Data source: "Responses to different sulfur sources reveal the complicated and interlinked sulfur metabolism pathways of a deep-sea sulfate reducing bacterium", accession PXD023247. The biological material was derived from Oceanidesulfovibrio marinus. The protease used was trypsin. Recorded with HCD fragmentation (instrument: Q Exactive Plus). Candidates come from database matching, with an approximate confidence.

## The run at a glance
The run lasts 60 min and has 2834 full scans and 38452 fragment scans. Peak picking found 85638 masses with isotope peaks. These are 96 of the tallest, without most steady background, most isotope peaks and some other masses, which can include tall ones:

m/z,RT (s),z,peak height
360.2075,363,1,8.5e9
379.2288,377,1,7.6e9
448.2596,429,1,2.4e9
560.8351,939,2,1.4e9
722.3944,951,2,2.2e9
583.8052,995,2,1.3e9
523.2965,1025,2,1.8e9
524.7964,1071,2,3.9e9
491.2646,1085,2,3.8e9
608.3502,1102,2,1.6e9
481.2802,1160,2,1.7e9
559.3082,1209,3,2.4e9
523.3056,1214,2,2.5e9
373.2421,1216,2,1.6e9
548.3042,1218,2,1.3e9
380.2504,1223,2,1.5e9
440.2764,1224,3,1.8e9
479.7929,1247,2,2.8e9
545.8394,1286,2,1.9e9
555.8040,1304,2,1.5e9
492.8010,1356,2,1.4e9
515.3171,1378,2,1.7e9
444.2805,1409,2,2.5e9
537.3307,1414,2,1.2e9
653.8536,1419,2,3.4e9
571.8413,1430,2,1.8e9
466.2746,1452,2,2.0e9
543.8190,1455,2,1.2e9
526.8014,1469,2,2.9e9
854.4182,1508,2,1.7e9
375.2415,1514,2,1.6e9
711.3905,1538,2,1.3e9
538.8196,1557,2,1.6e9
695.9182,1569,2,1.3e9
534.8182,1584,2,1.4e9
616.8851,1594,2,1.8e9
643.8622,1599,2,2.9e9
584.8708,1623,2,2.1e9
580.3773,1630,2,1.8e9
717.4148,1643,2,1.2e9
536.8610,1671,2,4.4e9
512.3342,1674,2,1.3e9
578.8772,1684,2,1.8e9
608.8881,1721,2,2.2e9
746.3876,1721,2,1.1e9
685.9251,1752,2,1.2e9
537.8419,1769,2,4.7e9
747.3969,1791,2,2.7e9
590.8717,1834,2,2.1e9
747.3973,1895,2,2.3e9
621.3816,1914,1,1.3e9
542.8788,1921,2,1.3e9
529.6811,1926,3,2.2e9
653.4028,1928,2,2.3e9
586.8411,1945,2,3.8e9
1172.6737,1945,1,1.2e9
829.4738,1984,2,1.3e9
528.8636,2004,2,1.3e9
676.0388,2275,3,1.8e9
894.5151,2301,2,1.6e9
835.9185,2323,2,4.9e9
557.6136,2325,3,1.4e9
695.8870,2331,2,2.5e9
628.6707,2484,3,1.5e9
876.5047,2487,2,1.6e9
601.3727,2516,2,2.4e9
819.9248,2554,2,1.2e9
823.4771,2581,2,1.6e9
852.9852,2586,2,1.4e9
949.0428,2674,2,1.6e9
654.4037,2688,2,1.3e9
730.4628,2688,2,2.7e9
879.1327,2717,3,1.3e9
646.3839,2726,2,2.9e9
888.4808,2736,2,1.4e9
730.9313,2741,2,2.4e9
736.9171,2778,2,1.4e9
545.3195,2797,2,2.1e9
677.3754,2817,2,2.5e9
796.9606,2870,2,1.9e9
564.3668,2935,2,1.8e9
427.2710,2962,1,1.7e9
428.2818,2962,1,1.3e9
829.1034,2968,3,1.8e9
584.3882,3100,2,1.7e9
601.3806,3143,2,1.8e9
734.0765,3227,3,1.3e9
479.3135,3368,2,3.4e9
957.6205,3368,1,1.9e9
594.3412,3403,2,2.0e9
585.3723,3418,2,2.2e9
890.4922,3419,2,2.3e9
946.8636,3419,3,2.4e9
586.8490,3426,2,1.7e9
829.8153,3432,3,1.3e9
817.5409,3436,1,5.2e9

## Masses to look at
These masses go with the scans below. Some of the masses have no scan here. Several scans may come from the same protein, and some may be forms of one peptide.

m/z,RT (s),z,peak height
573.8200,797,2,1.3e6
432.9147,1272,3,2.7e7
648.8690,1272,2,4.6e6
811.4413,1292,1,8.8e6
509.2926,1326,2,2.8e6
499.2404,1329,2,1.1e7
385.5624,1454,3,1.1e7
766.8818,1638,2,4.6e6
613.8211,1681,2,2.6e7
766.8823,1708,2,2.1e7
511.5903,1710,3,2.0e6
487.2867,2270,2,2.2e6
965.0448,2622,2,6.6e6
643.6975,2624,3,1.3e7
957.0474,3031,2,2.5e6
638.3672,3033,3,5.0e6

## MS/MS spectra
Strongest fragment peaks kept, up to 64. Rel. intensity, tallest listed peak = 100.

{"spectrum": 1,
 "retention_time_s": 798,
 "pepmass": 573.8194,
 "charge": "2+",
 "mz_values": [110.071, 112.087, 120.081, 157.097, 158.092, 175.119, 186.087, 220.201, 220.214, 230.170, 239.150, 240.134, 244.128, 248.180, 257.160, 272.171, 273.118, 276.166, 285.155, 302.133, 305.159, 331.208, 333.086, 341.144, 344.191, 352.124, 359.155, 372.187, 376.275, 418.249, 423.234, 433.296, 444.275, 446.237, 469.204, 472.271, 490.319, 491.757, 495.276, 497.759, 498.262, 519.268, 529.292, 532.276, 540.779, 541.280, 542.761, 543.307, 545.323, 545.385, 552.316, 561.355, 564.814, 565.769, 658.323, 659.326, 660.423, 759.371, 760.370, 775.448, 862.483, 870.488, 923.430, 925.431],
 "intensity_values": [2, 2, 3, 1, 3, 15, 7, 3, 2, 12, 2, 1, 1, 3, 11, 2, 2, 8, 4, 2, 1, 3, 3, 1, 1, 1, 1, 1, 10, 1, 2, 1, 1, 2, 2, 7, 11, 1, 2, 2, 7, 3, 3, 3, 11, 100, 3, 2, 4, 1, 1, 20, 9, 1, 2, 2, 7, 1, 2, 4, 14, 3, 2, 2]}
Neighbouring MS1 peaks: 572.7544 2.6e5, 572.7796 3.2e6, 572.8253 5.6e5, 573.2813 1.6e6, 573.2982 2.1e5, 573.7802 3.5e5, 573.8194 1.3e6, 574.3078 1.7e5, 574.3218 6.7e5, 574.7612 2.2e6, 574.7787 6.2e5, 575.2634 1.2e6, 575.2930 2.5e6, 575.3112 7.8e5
Call: GAGVSDVANK[TMT6plex]
Est. probability: 99%
Source protein: Transketolase (E8L03_20690, A0ABX6NNI3)
Annotated peaks:
ion	m/z
y3	561.355
y6	862.483
cleaved tag	230.170
a4	257.160
y2	490.319
y1	376.275
p-H2O++	564.814
y7-H2O++	472.271
b3	186.087
y4	660.423
b4	285.155
y5	775.448
a3	158.092
y6-NH3++	423.234
b6-H2O	469.204
int(VSD)	302.133
int(GVSD)	359.155
a5	344.191
b5	372.187
int(GVS)	244.128

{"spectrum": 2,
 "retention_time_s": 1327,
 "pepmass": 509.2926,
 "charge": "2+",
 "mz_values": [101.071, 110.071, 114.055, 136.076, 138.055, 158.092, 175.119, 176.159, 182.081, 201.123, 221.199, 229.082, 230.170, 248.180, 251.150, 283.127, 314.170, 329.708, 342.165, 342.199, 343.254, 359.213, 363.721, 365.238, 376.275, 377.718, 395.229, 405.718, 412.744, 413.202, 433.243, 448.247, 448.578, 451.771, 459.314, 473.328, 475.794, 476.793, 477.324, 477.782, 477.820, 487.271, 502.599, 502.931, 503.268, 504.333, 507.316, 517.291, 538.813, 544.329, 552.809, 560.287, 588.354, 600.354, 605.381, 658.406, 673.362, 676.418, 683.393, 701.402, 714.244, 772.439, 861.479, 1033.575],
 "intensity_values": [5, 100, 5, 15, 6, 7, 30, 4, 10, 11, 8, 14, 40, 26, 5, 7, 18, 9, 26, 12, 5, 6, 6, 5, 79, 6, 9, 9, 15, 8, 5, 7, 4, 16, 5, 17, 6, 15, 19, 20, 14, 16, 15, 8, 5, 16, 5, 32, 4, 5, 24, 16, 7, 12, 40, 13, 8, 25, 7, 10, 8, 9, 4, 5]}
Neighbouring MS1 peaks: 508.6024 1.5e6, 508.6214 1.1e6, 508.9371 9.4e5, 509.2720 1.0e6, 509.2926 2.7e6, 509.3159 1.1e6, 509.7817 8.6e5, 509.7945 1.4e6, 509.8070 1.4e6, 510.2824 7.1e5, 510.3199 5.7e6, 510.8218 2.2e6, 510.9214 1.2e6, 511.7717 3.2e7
Call: [Acetyl]-ADIATQK[TMT6plex]
Est. probability: 99%
Source protein: Transketolase (E8L03_20690, A0ABX6NNI3)
Annotated peaks:
ion	m/z
y1	376.275
y3	605.381
cleaved tag	230.170
b3	342.165
y4	676.418
a3	314.170
y2	504.333
b2	229.082
y4-H2O	658.406
y4-H2O++	329.708
b4	413.202
y3-NH3	588.354
b1	114.055
imm. Q	101.071

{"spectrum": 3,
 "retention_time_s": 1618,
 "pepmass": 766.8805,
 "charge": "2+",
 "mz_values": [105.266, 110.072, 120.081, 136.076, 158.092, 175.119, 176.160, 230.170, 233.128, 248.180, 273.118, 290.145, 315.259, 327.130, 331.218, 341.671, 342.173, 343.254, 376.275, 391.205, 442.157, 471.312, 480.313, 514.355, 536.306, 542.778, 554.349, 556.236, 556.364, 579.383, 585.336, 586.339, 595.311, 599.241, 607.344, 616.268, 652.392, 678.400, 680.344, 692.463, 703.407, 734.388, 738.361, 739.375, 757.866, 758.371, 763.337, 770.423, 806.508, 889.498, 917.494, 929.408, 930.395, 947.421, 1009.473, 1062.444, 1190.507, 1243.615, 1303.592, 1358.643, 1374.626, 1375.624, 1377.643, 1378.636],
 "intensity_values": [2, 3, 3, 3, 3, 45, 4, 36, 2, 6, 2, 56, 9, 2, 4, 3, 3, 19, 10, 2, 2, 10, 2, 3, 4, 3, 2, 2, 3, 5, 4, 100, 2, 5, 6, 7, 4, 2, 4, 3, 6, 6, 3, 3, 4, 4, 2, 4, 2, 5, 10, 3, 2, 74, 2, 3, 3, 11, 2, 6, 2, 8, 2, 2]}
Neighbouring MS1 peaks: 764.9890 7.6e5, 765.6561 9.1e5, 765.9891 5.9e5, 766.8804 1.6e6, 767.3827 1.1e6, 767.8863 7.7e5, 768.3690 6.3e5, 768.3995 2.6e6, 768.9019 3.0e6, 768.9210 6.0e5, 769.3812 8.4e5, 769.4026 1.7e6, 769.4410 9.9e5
Call: [TMT6plex]-LQDPSFPNN[Deamidated]DR
Est. probability: 99%
Source protein: Transketolase (E8L03_20690, A0ABX6NNI3)
Annotated peaks:
ion	m/z
b3	586.339
y8	947.421
y2	290.145
y1	175.119
cleaved tag	230.170
b1	343.254
b9	1243.615
b6	917.494
b2	471.312
a1	315.259
y5	616.268
b10	1358.643
y5-NH3	599.241
a6	889.498
p-NH3++	758.371
b5	770.423
y1-NH3	158.092
imm. F	120.081
y10	1190.507
y8-H2O	929.408
y9	1062.444
y8-NH3	930.395
int(PNN[Deamidated])	327.130
int(PNN[Deamidated]D)	442.157
y2-NH3	273.118
y6	763.337

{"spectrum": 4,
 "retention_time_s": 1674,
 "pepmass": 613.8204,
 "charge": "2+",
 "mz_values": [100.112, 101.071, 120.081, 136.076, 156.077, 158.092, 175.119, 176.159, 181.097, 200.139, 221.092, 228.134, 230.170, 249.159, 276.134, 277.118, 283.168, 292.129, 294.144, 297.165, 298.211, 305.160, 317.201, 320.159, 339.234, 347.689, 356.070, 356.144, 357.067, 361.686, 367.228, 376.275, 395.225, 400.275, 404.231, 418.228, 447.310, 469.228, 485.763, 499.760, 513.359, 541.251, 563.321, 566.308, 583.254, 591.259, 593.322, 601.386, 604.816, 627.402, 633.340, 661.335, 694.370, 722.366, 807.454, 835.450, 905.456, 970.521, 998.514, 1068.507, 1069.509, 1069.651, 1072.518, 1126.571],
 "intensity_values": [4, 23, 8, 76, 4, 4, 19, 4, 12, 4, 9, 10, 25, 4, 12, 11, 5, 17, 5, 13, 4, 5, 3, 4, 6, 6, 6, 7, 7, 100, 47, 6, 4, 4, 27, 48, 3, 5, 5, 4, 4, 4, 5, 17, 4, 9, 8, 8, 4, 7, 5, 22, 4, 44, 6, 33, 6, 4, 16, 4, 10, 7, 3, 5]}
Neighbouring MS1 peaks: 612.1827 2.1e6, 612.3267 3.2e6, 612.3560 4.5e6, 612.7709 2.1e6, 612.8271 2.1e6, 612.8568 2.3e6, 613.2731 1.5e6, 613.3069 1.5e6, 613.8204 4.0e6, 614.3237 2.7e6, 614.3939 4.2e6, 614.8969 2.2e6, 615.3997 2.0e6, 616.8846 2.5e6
Call: [TMT6plex]-SGTGEPFFR
Est. probability: 55%
Other candidates: another sequence or form, 45%
Source protein: Transketolase (E8L03_20690, A0ABX6NNI3), if the peptide is right
Annotated peaks:
ion	m/z
cleaved tag	230.170
b5	661.335
y1	175.119
y4	566.308
imm. F	120.081
b7	905.456
y2-NH3	305.160
a5	633.340
p-H2O++	604.816
y1-NH3	158.092
b1	317.201

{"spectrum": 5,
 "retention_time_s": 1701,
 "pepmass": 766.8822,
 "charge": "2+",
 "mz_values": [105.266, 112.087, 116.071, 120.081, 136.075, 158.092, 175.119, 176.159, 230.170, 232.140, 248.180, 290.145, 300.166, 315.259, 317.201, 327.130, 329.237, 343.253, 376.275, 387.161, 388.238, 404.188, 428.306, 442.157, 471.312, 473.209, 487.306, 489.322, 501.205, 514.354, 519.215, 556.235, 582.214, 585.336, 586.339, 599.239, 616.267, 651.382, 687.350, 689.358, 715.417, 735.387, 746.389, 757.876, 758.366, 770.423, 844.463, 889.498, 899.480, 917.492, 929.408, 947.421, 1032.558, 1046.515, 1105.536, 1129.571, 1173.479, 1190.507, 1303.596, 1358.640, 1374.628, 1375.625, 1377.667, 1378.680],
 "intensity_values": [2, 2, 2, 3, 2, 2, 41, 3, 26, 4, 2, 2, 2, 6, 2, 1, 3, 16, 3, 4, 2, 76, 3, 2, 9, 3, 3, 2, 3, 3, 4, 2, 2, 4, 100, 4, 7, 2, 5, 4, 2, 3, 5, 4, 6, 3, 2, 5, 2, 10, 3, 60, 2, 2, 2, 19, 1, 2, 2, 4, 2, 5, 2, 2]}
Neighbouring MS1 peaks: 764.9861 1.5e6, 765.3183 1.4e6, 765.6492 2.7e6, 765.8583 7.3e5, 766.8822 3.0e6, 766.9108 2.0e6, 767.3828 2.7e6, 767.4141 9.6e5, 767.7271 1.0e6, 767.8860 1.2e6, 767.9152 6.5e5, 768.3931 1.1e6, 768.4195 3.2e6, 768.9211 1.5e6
The same precursor as scan 3. A modification may sit on another residue here, which would move the fragments between the two sites. Recurring here: scan 3's b5, b6, b10, y1, y2, y5, y8 and y10.
Call: [TMT6plex]-LQDPSFPN[Deamidated]NDR
Est. probability: 99%
Source protein: Transketolase (E8L03_20690, A0ABX6NNI3)
Annotated peaks:
ion	m/z
b3	586.339
y3	404.188
y8	947.421
y1	175.119
cleaved tag	230.170
b8	1129.571
b1	343.253
b6	917.492
b2	471.312
y5	616.267
p-NH3++	758.366
a1	315.259
a6	889.498
y4	519.215
b10	1358.640
p-H2O++	757.876
y5-NH3	599.239
y3-NH3	387.161
b5	770.423
y4-H2O	501.205
y8-H2O	929.408
imm. F	120.081
int(PN[Deamidated]ND)	442.157
y2	290.145
y1-NH3	158.092
imm. R-NH3	112.087
b6-H2O	899.480
y10	1190.507
int(PN[Deamidated]N)	327.130
y10-NH3	1173.479

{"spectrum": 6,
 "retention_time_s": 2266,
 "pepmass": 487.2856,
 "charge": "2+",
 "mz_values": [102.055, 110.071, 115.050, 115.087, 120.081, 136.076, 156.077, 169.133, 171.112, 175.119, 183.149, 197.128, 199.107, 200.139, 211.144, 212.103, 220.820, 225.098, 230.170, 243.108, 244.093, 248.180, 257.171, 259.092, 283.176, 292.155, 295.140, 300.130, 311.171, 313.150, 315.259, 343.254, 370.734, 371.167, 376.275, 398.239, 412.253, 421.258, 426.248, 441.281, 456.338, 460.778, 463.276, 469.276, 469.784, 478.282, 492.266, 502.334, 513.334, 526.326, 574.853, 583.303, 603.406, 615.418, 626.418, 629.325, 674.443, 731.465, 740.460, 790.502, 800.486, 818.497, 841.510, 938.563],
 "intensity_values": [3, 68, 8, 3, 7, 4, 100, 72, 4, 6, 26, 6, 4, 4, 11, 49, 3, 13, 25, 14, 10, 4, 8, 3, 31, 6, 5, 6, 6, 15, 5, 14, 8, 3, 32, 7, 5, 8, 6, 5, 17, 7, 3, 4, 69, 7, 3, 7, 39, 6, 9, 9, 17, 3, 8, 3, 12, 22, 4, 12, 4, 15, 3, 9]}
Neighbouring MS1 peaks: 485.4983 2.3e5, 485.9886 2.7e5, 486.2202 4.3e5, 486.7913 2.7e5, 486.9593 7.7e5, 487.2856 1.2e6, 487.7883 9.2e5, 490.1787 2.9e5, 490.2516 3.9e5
Call: [TMT6plex]-LLFAGSH
Est. probability: 99%
Source protein: Transketolase (E8L03_20690, A0ABX6NNI3)
Annotated peaks:
ion	m/z
y1	156.077
imm. H	110.071
cleaved tag	230.170
b5	731.465
b3	603.406
b2	456.338
b6	818.497
b1	343.254
y2	243.108
y2-H2O	225.098
b4	674.443
a6	790.502
imm. F	120.081
p-H2O++	478.282
y3	300.130
a1	315.259
b6-H2O	800.486
y4	371.167

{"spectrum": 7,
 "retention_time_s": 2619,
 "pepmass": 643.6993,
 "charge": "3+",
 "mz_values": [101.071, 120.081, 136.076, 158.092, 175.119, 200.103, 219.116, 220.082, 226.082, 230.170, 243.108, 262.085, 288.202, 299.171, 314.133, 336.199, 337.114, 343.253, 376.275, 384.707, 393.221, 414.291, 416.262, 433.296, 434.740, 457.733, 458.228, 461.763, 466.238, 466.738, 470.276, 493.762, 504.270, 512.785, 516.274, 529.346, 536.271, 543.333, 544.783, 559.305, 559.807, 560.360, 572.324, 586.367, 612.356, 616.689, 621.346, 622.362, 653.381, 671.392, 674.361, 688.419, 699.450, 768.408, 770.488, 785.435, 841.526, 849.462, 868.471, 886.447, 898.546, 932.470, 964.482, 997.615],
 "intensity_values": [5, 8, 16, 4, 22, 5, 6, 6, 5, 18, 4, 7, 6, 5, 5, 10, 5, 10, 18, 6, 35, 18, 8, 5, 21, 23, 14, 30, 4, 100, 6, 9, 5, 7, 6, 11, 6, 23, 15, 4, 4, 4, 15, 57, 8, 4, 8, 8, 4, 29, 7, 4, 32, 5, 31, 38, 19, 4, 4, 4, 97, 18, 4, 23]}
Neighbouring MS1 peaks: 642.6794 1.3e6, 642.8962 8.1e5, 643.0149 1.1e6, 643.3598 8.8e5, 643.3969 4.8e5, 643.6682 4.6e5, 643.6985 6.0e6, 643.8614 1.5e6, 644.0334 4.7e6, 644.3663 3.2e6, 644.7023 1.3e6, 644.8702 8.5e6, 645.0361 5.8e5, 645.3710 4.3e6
Call: [TMT6plex]-IAEQNM[Oxidation]VGAALGLQLR
Est. probability: 99%
Source protein: Transketolase (E8L03_20690, A0ABX6NNI3)
Annotated peaks:
ion	m/z
y9	898.546
y5	586.367
b5	785.435
y6	699.450
y7	770.488
b4	671.392
y10	997.615
b3	543.333
y1	175.119
y8	841.526
b6	932.470
b2	414.291
cleaved tag	230.170
y4	529.346
b1	343.253
p-CH4SO+++	622.362
y3	416.262
int(NM[Oxidation])	262.085
y2	288.202
imm. Q	101.071
b5-NH3	768.408
int(GLQ)	299.171
int(GAA)	200.103
int(QN)	243.108
b4-H2O	653.381
b6-CH4SO	868.471
y1-NH3	158.092

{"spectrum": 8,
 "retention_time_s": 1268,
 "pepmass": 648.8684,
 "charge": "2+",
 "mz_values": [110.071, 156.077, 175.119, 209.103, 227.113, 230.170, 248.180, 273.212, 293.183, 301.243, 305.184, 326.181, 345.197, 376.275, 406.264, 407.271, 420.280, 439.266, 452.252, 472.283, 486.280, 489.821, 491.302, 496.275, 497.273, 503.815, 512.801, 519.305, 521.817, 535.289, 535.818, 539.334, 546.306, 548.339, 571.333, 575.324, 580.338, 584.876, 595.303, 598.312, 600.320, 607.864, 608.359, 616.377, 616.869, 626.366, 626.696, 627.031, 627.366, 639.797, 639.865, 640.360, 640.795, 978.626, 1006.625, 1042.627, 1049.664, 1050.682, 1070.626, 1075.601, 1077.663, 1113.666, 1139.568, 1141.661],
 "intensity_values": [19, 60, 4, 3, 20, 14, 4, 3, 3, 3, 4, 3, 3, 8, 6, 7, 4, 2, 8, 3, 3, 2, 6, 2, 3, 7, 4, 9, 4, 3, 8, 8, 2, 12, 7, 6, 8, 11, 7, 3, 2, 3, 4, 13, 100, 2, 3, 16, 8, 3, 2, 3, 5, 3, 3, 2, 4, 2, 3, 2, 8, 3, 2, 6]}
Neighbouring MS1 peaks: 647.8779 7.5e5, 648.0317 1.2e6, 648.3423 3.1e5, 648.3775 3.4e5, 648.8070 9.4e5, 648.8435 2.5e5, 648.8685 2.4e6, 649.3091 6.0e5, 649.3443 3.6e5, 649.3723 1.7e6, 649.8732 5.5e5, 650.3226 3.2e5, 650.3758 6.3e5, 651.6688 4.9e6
Call: [TMT6plex]-DRPLM[Oxidation]IVAH
Est. probability: 98%
Source protein: Transketolase (E8L03_20690, A0ABX6NNI3)
Annotated peaks:
ion	m/z
p-CH4SO++	616.869
y1	156.077
y2	227.113
imm. H	110.071
cleaved tag	230.170
b7++	535.818
b8-CH4SO	1077.663
b3-H2O	580.338
b8++	571.333
b8	1141.661
b1	345.197
b7	1070.626
y2-H2O	209.103
p-NH3++	640.360
b7-CH4SO	1006.625
b6++	486.280
a8	1113.666
y3	326.181
p-H2O++	639.865
a7	1042.627
y4	439.266

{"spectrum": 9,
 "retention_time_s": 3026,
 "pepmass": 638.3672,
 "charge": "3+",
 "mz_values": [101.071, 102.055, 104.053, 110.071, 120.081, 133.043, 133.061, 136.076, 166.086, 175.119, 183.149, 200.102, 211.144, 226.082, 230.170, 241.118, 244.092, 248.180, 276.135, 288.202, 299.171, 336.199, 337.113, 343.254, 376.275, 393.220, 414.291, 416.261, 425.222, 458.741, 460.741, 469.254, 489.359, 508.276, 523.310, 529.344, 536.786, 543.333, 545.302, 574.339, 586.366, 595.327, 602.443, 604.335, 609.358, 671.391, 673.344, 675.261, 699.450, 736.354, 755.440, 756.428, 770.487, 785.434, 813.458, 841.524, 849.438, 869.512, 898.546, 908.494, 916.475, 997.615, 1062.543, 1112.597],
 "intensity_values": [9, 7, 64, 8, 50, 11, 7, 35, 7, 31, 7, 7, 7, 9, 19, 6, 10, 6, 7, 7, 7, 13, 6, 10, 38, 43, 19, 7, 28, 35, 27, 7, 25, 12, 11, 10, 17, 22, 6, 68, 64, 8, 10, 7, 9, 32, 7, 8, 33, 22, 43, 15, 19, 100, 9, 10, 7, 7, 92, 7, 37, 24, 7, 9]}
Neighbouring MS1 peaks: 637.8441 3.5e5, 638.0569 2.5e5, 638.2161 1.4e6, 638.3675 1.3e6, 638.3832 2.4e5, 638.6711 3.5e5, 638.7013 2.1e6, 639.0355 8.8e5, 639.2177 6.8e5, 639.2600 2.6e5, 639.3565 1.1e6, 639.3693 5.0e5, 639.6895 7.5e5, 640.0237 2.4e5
Relative to scan 7, the neutral mass is about 16.00 Da lighter. The peaks in common include that scan's y3, y4, y5, y6, y7, y8, y9 and y10. Shifted by that mass: scan 7's b6 to 916.475.
Call: [TMT6plex]-IAEQNMVGAALGLQLR
Est. probability: 99%
Source protein: Transketolase (E8L03_20690, A0ABX6NNI3)
Annotated peaks:
ion	m/z
b5	785.434
y9	898.546
imm. M	104.053
y5	586.366
b6	916.475
y6	699.450
b4	671.391
y1	175.119
y10	997.615
b3	543.333
y7	770.487
cleaved tag	230.170
b2	414.291
y8	841.524
y4	529.344
b1	343.254
imm. Q	101.071
y2	288.202
imm. E	102.055
y3	416.261
int(GLQ)	299.171
int(GAA)	200.102

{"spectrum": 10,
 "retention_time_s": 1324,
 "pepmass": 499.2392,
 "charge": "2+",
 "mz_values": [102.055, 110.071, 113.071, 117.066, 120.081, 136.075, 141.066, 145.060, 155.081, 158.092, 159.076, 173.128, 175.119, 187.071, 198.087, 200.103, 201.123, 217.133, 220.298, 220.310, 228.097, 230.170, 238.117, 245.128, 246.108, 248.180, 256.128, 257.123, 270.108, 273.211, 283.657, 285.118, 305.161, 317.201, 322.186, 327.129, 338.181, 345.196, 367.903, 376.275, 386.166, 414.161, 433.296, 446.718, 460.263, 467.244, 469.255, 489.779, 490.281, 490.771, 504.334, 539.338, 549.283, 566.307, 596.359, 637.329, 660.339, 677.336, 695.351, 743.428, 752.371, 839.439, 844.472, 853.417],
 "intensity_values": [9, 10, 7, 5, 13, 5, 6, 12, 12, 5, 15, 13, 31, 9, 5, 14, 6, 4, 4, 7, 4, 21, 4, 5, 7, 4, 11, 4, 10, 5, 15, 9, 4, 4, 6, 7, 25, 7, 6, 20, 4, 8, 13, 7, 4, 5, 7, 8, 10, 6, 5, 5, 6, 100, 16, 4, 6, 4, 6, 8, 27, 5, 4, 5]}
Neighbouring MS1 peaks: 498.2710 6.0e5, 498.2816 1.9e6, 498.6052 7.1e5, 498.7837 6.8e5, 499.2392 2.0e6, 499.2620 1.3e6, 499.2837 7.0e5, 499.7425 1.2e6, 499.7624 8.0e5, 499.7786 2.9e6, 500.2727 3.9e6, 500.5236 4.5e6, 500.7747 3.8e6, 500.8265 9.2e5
Call: SGTGEPFFR
Est. probability: 99%
Source protein: Transketolase (E8L03_20690, A0ABX6NNI3)
Annotated peaks:
ion	m/z
y4	566.307
y1	175.119
y6	752.371
y4++	283.657
int(GT)	159.076
imm. F	120.081
b2	145.060
b4-H2O	285.118
int(GE)	187.071
imm. E	102.055
b5-H2O	414.161
y3	469.255
y8-H2O++	446.718
b3	246.108
y4-NH3	549.283
y5	695.351
int(GT-H2O)	141.066
y2	322.186
a2	117.066
y1-NH3	158.092
y7	853.417
int(PF)	245.128
b3-H2O	228.097
y2-NH3	305.161
int(PF-CO)	217.133
y5-H2O	677.336

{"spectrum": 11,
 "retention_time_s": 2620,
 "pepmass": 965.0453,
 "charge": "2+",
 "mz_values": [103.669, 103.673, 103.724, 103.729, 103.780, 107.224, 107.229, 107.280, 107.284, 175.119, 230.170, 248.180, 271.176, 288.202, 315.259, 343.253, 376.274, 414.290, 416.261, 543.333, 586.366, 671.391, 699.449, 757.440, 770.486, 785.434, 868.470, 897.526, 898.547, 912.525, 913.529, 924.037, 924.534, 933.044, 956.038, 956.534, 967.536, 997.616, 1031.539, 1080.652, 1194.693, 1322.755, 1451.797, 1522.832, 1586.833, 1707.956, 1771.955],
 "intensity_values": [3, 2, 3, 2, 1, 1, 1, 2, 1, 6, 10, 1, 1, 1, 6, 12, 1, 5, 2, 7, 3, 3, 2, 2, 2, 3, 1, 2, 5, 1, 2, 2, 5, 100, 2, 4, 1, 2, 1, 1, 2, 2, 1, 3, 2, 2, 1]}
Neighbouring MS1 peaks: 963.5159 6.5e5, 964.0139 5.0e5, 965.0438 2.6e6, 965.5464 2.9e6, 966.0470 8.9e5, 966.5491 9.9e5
The same neutral mass as scan 7, in a different charge state and at about the same time. Recurring here: that scan's y1, y2, y3, y5, y6, y7, y9 and y10.
Call: [TMT6plex]-IAEQNM[Oxidation]VGAALGLQLR
Est. probability: 99%
Source protein: Transketolase (E8L03_20690, A0ABX6NNI3)
Annotated peaks:
ion	m/z
p-CH4SO++	933.044
b1	343.253
cleaved tag	230.170
b3	543.333
y1	175.119
a1	315.259
b2	414.290
y9	898.547
p-NH3++	956.534
y15-CH4SO	1522.832
b4	671.391
y5	586.366
b5	785.434
y13-CH4SO	1322.755
p-H2O++	956.038
a5	757.440
y10	997.616
y7	770.486
y15	1586.833
y12-CH4SO	1194.693
y3	416.261
y6	699.449
y14-CH4SO	1451.797
y11-CH4SO	1080.652
b7-CH4SO	967.536
y2	288.202
b6-CH4SO	868.470
b7	1031.539
y2-NH3	271.176

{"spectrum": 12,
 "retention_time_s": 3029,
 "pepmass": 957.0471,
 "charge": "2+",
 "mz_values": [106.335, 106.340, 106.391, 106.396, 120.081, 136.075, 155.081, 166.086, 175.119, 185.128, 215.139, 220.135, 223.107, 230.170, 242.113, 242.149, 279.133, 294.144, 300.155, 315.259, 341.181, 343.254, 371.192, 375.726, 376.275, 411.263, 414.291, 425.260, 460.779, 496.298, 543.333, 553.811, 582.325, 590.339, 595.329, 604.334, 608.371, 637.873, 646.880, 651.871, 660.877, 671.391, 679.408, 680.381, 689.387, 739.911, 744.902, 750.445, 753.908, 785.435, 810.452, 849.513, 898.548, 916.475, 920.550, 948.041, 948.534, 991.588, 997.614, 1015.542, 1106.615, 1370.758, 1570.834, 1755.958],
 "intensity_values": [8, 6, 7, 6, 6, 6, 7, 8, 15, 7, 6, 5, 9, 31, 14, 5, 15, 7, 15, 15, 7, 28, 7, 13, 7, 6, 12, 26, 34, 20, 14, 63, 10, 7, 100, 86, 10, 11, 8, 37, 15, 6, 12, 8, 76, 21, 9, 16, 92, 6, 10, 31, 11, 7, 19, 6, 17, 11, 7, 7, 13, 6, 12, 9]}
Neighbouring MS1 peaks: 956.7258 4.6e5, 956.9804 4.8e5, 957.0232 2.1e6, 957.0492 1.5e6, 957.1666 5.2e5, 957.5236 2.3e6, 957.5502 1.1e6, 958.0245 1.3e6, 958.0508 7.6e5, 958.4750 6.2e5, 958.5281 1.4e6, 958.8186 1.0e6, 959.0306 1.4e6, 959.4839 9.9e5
Same neutral mass as scan 9, at another charge and at about the same time. Shared peaks include that scan's b2, b3, b4, b5, b6, y1, y9 and y10.
Call: [TMT6plex]-IAEQNMVGAALGLQLR
Est. probability: 95%
Source protein: Transketolase (E8L03_20690, A0ABX6NNI3)
Annotated peaks:
ion	m/z
cleaved tag	230.170
b1	343.254
p-NH3++	948.534
a1	315.259
y1	175.119
b3	543.333
y15	1570.834
b2	414.291
y9	898.548
b6	916.475
b7	1015.542
y10	997.614
y13	1370.758
b5	785.435
b4	671.391
p-H2O++	948.041

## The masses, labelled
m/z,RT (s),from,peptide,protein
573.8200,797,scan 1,GAGVSDVANK[TMT6plex],Transketolase (A0ABX6NNI3)
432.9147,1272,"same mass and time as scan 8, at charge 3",[TMT6plex]-DRPLM[Oxidation]IVAH,Transketolase (A0ABX6NNI3)
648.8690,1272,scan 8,[TMT6plex]-DRPLM[Oxidation]IVAH,Transketolase (A0ABX6NNI3)
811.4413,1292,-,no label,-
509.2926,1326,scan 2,[Acetyl]-ADIATQK[TMT6plex],Transketolase (A0ABX6NNI3)
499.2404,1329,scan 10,SGTGEPFFR,Transketolase (A0ABX6NNI3)
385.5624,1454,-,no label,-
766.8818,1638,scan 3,[TMT6plex]-LQDPSFPNN[Deamidated]DR,Transketolase (A0ABX6NNI3)
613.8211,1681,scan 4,[TMT6plex]-SGTGEPFFR (uncertain),"Transketolase (A0ABX6NNI3), if the peptide is right"
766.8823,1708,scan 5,[TMT6plex]-LQDPSFPN[Deamidated]NDR,Transketolase (A0ABX6NNI3)
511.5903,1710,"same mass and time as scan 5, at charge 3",[TMT6plex]-LQDPSFPN[Deamidated]NDR,Transketolase (A0ABX6NNI3)
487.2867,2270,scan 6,[TMT6plex]-LLFAGSH,Transketolase (A0ABX6NNI3)
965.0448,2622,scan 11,[TMT6plex]-IAEQNM[Oxidation]VGAALGLQLR,Transketolase (A0ABX6NNI3)
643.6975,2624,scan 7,[TMT6plex]-IAEQNM[Oxidation]VGAALGLQLR,Transketolase (A0ABX6NNI3)
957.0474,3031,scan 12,[TMT6plex]-IAEQNMVGAALGLQLR,Transketolase (A0ABX6NNI3)
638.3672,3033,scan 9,[TMT6plex]-IAEQNMVGAALGLQLR,Transketolase (A0ABX6NNI3)

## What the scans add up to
- Scans 1, 2, 3, 5, 6, 7, 8, 9, 10, 11 and 12: 7 peptides of Transketolase (E8L03_20690, A0ABX6NNI3). These scans cover residues 2-8, 48-56, 59-69, 236-244, 248-257, 364-379 and 409-415 of its 618 residues. Scan 4 may belong here too.